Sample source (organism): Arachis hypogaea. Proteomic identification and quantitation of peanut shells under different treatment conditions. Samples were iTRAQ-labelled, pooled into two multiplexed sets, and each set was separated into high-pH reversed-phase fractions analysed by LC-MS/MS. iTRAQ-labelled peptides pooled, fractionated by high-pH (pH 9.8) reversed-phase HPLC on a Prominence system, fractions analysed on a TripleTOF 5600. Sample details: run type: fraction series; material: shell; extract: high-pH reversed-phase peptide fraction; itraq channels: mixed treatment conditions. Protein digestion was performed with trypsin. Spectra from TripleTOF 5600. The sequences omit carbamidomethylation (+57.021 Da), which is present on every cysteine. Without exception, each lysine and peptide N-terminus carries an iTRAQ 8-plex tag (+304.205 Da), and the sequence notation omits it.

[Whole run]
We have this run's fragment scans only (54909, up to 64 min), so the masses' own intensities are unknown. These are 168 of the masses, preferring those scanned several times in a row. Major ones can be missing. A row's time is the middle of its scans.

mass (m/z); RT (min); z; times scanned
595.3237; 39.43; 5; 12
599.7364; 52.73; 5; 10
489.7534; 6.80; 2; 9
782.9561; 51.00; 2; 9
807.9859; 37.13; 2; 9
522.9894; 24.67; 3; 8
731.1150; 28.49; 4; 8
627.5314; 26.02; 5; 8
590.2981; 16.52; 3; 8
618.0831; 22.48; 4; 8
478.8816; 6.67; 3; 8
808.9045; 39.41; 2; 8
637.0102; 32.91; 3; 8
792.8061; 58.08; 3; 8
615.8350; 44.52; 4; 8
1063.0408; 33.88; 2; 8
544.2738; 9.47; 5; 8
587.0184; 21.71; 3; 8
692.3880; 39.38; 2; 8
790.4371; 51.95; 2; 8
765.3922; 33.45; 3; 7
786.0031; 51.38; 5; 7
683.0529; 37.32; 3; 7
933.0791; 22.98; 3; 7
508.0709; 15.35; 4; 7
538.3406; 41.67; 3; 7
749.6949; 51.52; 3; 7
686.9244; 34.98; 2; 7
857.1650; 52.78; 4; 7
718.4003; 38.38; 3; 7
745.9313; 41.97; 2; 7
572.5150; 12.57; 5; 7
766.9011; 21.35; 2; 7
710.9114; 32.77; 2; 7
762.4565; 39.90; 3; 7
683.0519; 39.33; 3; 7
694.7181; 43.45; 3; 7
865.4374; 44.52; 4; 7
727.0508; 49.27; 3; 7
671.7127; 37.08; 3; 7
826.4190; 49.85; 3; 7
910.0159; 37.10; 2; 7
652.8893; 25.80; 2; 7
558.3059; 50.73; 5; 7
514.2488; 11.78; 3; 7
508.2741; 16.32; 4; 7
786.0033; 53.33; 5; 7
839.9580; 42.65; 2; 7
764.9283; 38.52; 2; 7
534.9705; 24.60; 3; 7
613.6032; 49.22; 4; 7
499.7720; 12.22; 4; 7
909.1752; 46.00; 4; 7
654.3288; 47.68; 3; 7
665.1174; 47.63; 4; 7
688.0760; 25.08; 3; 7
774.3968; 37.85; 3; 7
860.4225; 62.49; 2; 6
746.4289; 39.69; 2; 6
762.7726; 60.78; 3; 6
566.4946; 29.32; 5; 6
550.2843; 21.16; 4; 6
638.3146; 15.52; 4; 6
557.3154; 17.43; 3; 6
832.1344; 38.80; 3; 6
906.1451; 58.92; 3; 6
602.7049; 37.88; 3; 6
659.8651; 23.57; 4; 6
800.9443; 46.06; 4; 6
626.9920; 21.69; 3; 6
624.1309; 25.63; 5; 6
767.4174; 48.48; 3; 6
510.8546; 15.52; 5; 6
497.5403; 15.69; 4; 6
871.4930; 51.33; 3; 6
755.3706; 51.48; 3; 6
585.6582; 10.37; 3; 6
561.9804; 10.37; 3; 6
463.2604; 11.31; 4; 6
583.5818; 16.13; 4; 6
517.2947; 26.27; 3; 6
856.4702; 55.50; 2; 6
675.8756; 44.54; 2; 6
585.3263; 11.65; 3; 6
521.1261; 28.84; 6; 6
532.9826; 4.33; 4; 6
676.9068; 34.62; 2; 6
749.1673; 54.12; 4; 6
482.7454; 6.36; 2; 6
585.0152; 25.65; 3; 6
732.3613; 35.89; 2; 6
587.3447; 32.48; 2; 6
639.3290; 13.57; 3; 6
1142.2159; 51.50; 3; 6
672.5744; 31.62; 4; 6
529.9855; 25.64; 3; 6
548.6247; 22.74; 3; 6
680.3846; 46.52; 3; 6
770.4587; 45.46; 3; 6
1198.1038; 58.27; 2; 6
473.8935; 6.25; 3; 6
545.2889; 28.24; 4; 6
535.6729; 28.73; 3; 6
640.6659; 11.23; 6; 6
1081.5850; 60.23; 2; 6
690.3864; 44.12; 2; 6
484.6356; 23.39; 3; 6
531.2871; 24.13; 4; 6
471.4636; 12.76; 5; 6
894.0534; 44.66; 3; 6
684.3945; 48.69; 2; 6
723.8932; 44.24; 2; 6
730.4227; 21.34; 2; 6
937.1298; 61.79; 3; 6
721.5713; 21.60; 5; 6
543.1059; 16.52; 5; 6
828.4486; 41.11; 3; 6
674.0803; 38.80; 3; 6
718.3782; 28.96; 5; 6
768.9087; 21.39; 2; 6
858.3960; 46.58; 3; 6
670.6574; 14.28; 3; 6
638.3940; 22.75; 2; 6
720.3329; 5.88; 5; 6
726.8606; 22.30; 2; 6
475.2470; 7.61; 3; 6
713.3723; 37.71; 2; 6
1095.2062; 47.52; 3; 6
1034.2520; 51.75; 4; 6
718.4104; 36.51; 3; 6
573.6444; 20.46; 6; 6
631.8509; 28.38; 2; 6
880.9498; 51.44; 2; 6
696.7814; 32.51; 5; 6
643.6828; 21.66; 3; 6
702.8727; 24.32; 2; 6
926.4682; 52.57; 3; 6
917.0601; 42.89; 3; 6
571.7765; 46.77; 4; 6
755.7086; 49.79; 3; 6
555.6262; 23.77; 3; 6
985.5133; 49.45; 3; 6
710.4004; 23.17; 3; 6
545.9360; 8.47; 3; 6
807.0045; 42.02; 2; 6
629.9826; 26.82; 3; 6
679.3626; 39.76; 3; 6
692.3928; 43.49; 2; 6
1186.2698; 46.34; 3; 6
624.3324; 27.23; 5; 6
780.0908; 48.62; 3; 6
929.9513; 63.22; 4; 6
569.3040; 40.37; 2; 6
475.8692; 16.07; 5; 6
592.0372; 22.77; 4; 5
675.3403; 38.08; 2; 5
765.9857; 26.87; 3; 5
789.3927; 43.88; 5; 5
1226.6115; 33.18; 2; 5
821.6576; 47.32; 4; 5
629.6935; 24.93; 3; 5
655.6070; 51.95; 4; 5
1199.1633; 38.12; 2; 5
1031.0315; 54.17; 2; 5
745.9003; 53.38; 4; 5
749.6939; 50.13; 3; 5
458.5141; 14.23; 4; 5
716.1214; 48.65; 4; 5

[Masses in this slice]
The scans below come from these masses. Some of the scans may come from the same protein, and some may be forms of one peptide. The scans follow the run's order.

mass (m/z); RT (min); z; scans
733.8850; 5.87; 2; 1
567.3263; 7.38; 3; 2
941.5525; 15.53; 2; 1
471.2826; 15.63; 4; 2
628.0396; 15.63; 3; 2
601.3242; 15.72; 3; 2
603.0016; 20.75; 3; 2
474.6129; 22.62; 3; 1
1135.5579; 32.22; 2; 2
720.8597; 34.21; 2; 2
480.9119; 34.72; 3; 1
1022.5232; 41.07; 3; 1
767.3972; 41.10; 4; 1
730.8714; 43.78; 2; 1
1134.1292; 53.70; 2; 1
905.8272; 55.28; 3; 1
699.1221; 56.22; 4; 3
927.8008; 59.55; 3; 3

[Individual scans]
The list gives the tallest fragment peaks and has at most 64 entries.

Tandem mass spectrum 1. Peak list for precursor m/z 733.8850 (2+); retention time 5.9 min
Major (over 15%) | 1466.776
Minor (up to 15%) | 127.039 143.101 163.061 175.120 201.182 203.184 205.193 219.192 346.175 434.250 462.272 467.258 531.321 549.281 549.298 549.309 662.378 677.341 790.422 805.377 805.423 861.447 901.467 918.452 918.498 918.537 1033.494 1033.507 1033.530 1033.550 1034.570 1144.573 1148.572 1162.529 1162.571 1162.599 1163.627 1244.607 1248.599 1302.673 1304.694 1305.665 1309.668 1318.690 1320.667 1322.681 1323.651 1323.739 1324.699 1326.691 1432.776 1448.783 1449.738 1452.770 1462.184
Interpretation: EDQQISVTSR (very strong)
Ion assignments:
  175.120 y1
  346.175 y3-NH3
  434.250 b1
  462.272 y4
  549.281 b2
  549.298 y5
  662.378 y6
  677.341 b3
  901.467 b5-NH3
  918.498 b5
  1033.530 y9
  1466.776 parent

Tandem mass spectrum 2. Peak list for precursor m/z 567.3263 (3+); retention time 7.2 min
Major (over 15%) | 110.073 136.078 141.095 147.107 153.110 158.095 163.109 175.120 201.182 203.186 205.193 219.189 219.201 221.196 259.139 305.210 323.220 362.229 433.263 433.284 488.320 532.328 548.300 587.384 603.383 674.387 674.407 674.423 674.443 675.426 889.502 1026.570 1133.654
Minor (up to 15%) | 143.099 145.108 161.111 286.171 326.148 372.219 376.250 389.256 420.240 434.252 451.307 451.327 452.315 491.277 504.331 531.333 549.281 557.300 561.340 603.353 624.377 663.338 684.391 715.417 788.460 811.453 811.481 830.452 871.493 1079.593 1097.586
Interpretation: QVAAGGTHSVVLTR (very strong)
Ion assignments:
  110.073 immonium H
  158.095 y1-NH3
  175.120 y1
  259.139 y2-NH3
  326.148 THS internal
  372.219 y3-NH3
  389.256 y3
  433.263 b1
  488.320 y4
  548.300 b9-H2O^2
  557.300 b9^2
  587.384 y5
  603.383 b3
  674.407 b4
  674.423 y6
  788.460 b6
  811.481 y7
  871.493 b7-H2O
  889.502 b7
  1026.570 b8
  1079.593 y11-H2O
  1097.586 y11

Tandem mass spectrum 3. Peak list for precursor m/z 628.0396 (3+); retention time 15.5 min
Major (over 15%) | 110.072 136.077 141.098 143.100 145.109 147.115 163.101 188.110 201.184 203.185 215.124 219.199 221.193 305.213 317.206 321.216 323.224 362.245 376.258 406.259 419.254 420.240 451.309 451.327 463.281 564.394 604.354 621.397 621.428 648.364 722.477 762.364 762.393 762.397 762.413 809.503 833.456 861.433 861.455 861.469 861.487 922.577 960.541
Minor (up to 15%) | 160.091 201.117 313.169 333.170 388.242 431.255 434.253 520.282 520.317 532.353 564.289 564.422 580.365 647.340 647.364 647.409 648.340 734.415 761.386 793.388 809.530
Interpretation: TGGQNVVLSTGLK (very strong)
Ion assignments:
  305.213 tag ion
  406.259 b1
  463.281 b2
  564.394 y2
  621.428 y3
  648.364 b4
  722.477 y4
  762.397 b5
  809.503 y5
  861.469 b6
  922.577 y6
  960.541 b7

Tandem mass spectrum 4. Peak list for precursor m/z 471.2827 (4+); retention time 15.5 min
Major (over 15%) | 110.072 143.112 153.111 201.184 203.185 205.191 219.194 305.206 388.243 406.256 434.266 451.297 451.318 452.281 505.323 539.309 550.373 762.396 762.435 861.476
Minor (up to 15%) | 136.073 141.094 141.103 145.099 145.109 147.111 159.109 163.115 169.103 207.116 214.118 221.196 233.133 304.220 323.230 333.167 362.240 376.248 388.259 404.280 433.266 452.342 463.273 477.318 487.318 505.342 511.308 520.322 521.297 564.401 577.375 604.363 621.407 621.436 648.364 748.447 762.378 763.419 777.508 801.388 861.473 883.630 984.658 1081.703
Same neutral mass as scan 3, in a different charge state and at about the same time. Recurring here: that scan's b1, b2, b4, b5, b6 and y2.
Interpretation: TGGQNVVLSTGLK (very strong)
Ion assignments:
  406.256 b1
  451.318 y1
  463.273 b2
  564.401 y2
  648.364 b4
  762.396 b5
  861.473 b6

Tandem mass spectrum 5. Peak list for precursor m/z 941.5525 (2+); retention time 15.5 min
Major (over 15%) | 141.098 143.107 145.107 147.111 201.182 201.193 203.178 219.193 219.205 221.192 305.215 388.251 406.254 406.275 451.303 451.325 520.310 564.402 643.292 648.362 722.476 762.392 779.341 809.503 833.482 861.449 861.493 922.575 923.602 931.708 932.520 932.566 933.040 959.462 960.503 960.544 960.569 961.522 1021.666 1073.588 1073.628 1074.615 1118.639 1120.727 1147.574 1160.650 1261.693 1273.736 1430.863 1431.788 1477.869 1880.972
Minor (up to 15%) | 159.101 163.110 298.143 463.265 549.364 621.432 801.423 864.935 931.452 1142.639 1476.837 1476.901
Same neutral mass as scan 3, at another charge and at about the same time. Shared peaks include scan 3's b4, b5, b7, y2, y3, y4, y5 and y6.
Interpretation: TGGQNVVLSTGLK (very strong)
Ion assignments:
  305.215 tag ion
  406.254 b1
  451.325 y1
  520.310 b3
  564.402 y2
  621.432 y3
  648.362 b4
  722.476 y4
  762.392 b5
  809.503 y5
  922.575 y6
  932.566 parent-H2O^2
  933.040 parent-NH3^2
  960.544 b7
  1021.666 y7
  1073.628 b8
  1120.727 y8
  1142.639 b9-H2O
  1160.650 b9
  1261.693 b10
  1431.788 b12

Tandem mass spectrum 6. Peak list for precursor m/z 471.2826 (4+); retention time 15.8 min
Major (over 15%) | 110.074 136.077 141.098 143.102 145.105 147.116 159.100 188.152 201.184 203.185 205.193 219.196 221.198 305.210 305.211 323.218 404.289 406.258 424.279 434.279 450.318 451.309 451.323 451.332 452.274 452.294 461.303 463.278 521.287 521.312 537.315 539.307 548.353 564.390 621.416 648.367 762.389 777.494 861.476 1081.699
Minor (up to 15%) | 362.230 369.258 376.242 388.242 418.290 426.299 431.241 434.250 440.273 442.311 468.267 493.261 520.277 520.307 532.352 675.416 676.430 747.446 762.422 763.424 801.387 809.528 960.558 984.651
The same precursor as scan 4 and at about the same time. Recurring here: that scan's b1, b2, b4, b6 and y1.
Interpretation: TGGQNVVLSTGLK (strong)
Ion assignments:
  406.258 b1
  451.323 y1
  463.278 b2
  520.307 b3
  621.416 y3
  648.367 b4
  762.422 b5
  861.476 b6
  960.558 b7

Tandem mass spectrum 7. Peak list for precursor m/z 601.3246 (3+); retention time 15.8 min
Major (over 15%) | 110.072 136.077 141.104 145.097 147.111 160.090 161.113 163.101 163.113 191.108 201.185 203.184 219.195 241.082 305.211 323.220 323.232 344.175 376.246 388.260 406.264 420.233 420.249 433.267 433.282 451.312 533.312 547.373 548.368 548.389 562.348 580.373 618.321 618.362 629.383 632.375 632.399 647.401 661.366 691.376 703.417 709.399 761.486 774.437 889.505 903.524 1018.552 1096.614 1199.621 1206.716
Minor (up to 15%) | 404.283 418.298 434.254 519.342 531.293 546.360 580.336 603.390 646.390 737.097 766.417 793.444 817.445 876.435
Interpretation: DLVALSGSHSIGEGR (weak)
Ion assignments:
  110.072 immonium H
  305.211 tag ion
  420.233 b1
  531.293 y5
  618.321 y6
  632.399 b3
  703.417 b4

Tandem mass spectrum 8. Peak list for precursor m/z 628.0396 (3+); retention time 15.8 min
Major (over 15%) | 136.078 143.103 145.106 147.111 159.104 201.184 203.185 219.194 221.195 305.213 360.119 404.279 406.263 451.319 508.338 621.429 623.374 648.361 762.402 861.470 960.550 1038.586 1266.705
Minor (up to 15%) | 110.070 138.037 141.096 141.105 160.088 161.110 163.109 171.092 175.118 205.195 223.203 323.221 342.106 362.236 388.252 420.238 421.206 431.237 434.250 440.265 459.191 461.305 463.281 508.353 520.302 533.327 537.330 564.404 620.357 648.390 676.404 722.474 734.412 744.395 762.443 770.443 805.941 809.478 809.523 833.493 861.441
Same precursor as scan 3 and at about the same time. Shared peaks include that scan's b2, b4, b5, b6, b7, y2, y3 and y4.
Interpretation: TGGQNVVLSTGLK (very strong)
Ion assignments:
  305.213 tag ion
  406.263 b1
  451.319 y1
  463.281 b2
  520.302 b3
  564.404 y2
  621.429 y3
  648.361 b4
  722.474 y4
  734.412 a5
  744.395 b5-H2O
  762.402 b5
  861.470 b6
  960.550 b7

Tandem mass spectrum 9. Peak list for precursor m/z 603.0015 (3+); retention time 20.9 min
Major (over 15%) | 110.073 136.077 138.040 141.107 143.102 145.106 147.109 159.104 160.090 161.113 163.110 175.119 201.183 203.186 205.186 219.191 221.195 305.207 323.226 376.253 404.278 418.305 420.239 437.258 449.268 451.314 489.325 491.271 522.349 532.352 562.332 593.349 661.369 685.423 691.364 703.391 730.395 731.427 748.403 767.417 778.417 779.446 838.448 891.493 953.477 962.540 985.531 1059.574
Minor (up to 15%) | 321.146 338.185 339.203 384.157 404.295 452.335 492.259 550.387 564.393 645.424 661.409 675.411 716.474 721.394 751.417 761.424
Interpretation: ADLGSPALGQGVVYR (very strong)
Ion assignments:
  136.077 immonium Y
  175.119 y1
  338.185 y2
  339.203 PALG internal
  376.253 b1
  437.258 y3
  491.271 b2
  593.349 y5
  661.369 b4
  721.394 y6
  730.395 b5-H2O
  748.403 b5
  778.417 y7
  891.493 y8
  962.540 y9
  1059.574 y10

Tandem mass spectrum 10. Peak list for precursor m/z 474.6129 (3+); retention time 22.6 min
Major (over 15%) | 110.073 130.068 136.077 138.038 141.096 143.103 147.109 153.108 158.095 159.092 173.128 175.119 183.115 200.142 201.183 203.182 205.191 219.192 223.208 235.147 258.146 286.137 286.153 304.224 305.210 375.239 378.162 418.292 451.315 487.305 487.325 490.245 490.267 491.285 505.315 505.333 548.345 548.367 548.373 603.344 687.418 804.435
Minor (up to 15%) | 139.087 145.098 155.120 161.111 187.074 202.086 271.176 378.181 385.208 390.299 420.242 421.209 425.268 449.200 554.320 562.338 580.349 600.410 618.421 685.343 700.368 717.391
Interpretation: LSLSNIN(deam)SLR (strong)
Ion assignments:
  158.095 y1-NH3
  175.119 y1
  271.176 y2-NH3
  375.239 y3
  390.299 a1
  418.292 b1
  487.325 b2-H2O
  490.267 y4
  505.333 b2
  600.410 b3-H2O
  603.344 y5
  618.421 b3
  700.368 y6-NH3
  717.391 y6
  804.435 y7

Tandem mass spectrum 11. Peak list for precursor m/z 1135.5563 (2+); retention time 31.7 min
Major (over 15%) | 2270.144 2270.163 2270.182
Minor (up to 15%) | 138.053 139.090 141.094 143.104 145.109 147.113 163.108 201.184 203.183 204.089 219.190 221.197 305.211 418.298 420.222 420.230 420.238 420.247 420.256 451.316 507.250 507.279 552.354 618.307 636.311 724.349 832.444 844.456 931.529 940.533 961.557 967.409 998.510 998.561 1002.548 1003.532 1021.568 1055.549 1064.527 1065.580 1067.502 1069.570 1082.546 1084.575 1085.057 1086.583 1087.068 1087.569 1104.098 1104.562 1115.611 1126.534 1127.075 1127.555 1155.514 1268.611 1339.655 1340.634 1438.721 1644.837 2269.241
Interpretation: N(deam)SEPVVALSTGWYNQGSR (strong)
Ion assignments:
  420.238 b1
  507.279 b2
  618.307 b3-H2O
  636.311 b3
  724.349 y6
  832.444 b5
  931.529 b6
  1002.548 b7
  1115.611 b8
  1127.075 parent-NH3^2
  1155.514 y10
  1268.611 y11
  1339.655 y12
  1438.721 y13
  2270.144 parent

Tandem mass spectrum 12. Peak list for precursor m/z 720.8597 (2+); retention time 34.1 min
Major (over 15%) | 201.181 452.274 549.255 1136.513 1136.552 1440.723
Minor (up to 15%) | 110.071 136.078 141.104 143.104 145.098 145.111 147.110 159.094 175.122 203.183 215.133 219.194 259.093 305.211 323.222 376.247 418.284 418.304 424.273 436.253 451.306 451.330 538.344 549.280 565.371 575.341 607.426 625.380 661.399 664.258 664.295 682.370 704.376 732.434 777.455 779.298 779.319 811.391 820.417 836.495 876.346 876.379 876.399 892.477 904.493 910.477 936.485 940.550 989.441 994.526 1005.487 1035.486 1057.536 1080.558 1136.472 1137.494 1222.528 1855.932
Interpretation: MWDEMGLVR (strong)
Ion assignments:
  159.094 immonium W
  175.122 y1
  436.253 b1
  575.341 y5
  704.376 y6
  1005.487 y8

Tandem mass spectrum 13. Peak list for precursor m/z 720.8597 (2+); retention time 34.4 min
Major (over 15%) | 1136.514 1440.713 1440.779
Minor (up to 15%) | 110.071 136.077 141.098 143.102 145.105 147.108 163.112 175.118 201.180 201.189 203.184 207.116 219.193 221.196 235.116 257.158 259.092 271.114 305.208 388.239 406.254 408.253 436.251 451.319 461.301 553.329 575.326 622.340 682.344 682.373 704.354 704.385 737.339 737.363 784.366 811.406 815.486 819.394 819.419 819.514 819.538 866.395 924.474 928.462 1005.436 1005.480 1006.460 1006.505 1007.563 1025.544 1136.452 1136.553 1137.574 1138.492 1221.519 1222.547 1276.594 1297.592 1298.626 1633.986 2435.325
The same precursor as scan 12 and at about the same time. The peaks in common include that scan's b1, y1, y6 and y8.
Interpretation: MWDEMGLVR (very strong)
Ion assignments:
  175.118 y1
  257.158 y2-NH3
  408.253 a1
  436.251 b1
  575.326 y5
  622.340 b2
  704.385 y6
  737.363 b3
  819.394 y7
  866.395 b4
  1005.480 y8

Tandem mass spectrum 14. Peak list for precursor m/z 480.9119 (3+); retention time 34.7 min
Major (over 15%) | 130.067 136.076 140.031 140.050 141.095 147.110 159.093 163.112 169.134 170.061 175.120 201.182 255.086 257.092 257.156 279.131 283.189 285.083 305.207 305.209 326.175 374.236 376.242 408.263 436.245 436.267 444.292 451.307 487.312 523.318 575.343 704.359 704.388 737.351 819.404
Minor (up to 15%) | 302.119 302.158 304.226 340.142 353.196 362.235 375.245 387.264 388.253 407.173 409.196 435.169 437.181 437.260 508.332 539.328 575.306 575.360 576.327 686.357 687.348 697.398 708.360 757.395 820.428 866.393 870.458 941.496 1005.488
Same neutral mass as scan 12, at another charge. The peaks in common include that scan's b1, y1, y5, y6 and y8.
Interpretation: MWDEMGLVR (very strong)
Ion assignments:
  159.093 immonium W
  175.120 y1
  257.156 y2-NH3
  387.264 y3
  408.263 a1
  436.245 b1
  444.292 y4
  575.343 y5
  686.357 y6-H2O
  687.348 y6-NH3
  704.388 y6
  737.351 b3
  819.404 y7
  866.393 b4
  1005.488 y8

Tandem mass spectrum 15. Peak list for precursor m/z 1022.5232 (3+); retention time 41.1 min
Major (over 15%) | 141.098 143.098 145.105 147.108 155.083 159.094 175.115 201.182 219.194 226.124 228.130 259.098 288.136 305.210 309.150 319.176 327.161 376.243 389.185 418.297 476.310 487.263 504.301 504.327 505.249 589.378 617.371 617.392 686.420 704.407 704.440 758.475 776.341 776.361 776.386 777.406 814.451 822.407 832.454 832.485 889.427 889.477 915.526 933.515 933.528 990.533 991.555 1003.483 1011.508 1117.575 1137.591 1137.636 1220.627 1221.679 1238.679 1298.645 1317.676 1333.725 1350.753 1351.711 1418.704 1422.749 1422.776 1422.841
Interpretation: AQLSQTGFTLAPGATNSLNLPSSWSGR (very strong)
Ion assignments:
  155.083 PG internal
  159.094 immonium W
  288.136 y5-NH3^2
  305.210 tag ion
  319.176 y3
  376.243 b1
  476.310 a2
  504.301 b2
  505.249 y4
  617.392 b3
  686.420 b4-H2O
  776.361 y7
  822.407 y16^2
  832.485 b5
  915.526 b6-H2O
  933.528 b6
  990.533 b7
  1003.483 y9
  1117.575 y22^2
  1137.636 b8
  1238.679 b9
  1317.676 y12
  1333.725 b10-H2O
  1418.704 y13
  1422.776 b11

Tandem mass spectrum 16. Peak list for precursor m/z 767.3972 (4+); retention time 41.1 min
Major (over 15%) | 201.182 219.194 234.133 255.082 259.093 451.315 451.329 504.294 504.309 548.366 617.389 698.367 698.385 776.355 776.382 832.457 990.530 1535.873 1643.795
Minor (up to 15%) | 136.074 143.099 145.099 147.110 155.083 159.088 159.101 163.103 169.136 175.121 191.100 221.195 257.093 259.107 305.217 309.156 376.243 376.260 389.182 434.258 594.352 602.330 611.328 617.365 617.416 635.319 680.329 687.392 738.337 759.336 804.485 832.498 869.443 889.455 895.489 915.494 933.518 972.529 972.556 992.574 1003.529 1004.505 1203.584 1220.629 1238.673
Interpretation: AQLSQTGFTLAPGATNSLNLPSSWSGR as its M+1 isotope (strong)
Ion assignments:
  175.121 y1
  376.243 b1
  504.309 b2
  617.389 b3
  687.392 b4-NH3
  759.336 y7-NH3
  776.355 y7
  804.485 a5
  832.498 b5
  889.455 y8
  933.518 b6
  972.529 b7-H2O
  1238.673 b9
  1643.795 y16

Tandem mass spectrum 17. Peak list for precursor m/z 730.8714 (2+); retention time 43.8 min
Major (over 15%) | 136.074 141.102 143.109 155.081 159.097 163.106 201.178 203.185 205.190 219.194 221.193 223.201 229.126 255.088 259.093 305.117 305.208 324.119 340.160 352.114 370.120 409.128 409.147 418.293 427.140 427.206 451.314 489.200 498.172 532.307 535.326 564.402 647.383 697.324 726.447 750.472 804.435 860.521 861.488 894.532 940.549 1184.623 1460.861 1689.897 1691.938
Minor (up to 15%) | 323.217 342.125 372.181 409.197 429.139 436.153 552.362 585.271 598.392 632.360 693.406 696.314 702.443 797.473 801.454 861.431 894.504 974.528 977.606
Interpretation: no peptide assigned

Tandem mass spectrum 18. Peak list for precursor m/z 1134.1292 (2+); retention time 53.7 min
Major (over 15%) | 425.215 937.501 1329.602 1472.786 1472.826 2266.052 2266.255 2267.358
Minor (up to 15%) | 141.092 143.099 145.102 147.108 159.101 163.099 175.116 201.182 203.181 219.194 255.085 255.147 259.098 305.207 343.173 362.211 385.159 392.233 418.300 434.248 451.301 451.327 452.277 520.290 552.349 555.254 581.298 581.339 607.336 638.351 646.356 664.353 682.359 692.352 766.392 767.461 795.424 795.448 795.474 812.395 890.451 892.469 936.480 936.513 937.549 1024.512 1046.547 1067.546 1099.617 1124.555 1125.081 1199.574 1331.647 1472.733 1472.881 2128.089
Interpretation: EFTIPIYTVGPVLPNFR (strong)
Ion assignments:
  175.116 y1
  305.207 tag ion
  434.248 b1
  646.356 y5
  664.353 b3-H2O
  682.359 b3
  795.448 b4
  1099.617 y10

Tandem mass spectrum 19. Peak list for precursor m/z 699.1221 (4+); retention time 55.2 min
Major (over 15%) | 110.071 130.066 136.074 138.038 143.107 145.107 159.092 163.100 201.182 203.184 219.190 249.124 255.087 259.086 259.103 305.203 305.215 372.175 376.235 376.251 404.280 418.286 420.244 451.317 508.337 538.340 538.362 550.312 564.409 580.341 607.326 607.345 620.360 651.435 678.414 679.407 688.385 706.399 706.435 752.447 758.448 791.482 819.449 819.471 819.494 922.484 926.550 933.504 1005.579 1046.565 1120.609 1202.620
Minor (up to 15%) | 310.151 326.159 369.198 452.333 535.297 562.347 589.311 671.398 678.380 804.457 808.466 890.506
Interpretation: ASSGVIWNTFEELESSTISK (very strong)
Ion assignments:
  159.092 immonium W
  305.215 tag ion
  372.175 EEL internal
  376.251 b1
  451.317 y1
  538.340 y2
  550.312 b3
  607.326 b4
  651.435 y3
  688.385 b5-H2O
  706.399 b5
  819.494 b6
  926.550 y6
  1005.579 b7

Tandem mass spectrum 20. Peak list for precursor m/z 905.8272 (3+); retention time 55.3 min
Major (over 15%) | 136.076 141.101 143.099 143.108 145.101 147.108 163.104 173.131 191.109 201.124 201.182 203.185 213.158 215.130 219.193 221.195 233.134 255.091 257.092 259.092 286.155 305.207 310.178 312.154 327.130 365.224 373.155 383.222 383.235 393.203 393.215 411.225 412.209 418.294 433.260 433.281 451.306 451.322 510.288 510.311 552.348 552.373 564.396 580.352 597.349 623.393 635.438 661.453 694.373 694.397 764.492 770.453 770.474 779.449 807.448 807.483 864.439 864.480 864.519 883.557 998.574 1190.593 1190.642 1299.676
Interpretation: QFNLGPN(deam)GGILTSLN(deam)LFATK (strong)
Ion assignments:
  433.260 b1
  433.281 y5-H2O^2
  451.322 y1
  552.348 a2
  552.373 y2
  623.393 y3
  694.373 b3
  770.474 y4
  807.448 b4
  864.480 b5
  883.557 y5
  998.574 y6
  1190.593 b9

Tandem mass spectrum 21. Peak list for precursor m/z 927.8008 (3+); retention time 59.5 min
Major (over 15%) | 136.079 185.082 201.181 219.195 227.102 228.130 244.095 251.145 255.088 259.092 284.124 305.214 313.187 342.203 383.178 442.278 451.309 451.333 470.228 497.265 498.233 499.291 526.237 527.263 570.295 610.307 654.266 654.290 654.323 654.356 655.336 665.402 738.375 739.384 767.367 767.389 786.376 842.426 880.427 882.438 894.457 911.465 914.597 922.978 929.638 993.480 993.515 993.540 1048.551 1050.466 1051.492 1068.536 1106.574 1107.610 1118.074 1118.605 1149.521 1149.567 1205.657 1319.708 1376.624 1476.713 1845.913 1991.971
Interpretation: SFDPELIVYNAGTDILDGDPLGR (weak)
Ion assignments:
  136.079 immonium Y
  442.278 y4
  527.263 y10-NH3^2
  654.323 b3
  842.426 y8
  880.427 b5
  993.515 b6
  1106.574 b7
  1205.657 b8

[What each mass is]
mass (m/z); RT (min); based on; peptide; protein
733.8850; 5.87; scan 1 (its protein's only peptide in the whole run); EDQQISVTSR; RRM domain-containing protein (A0A445BHD0) (rests on one peptide)
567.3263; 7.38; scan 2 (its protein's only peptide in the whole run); QVAAGGTHSVVLTR; RCC1-like domain-containing protein (A0A444X9G0) (rests on one peptide)
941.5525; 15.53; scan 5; TGGQNVVLSTGLK; GPN-loop GTPase (A0A444WYD6)
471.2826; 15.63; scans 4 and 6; TGGQNVVLSTGLK; GPN-loop GTPase (A0A444WYD6)
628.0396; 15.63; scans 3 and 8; TGGQNVVLSTGLK; GPN-loop GTPase (A0A444WYD6)
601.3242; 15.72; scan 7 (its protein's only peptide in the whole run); DLVALSGSHSIGEGR (uncertain); Peroxidase (A0A445B449), if the peptide is right (rests on one peptide)
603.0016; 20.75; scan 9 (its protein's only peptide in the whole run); ADLGSPALGQGVVYR; DNA helicase (A0A445CLH4) (rests on one peptide)
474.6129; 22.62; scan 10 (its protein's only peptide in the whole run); LSLSNIN(deam)SLR; Peroxidase (A0A445B449) (rests on one peptide)
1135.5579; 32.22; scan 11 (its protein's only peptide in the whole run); N(deam)SEPVVALSTGWYNQGSR; Kiwellin (A0A445BW84) (rests on one peptide)
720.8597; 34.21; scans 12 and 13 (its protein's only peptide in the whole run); MWDEMGLVR; Developmentally-regulated G-protein (A0A444XHH6) (rests on one peptide)
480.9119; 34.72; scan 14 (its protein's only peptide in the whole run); MWDEMGLVR; Developmentally-regulated G-protein (A0A444XHH6) (rests on one peptide)
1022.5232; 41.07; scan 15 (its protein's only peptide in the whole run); AQLSQTGFTLAPGATNSLNLPSSWSGR; Thaumatin-like protein (A0A445E7E4) (rests on one peptide)
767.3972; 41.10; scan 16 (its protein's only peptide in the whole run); AQLSQTGFTLAPGATNSLNLPSSWSGR as its M+1 isotope; Thaumatin-like protein (A0A445E7E4) (rests on one peptide)
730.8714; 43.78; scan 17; not assigned; -
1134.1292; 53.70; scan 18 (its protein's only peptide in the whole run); EFTIPIYTVGPVLPNFR; UDP-glycosyltransferase (A0A445C723) (rests on one peptide)
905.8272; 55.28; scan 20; QFNLGPN(deam)GGILTSLN(deam)LFATK; GPN-loop GTPase (A0A444WYD6)
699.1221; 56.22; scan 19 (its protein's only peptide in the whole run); ASSGVIWNTFEELESSTISK; UDP-glycosyltransferase (A0A445B7J5) (rests on one peptide)
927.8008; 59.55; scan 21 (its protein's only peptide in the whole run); SFDPELIVYNAGTDILDGDPLGR (uncertain); histone deacetylase (A0A444YVS6), if the peptide is right (rests on one peptide)

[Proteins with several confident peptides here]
- Scans 3, 4, 5, 6, 8 and 20: 2 peptides of GPN-loop GTPase (Ahy_B10g101013, A0A444WYD6). These scans cover residues 110-129 and 330-342 of its 396 residues.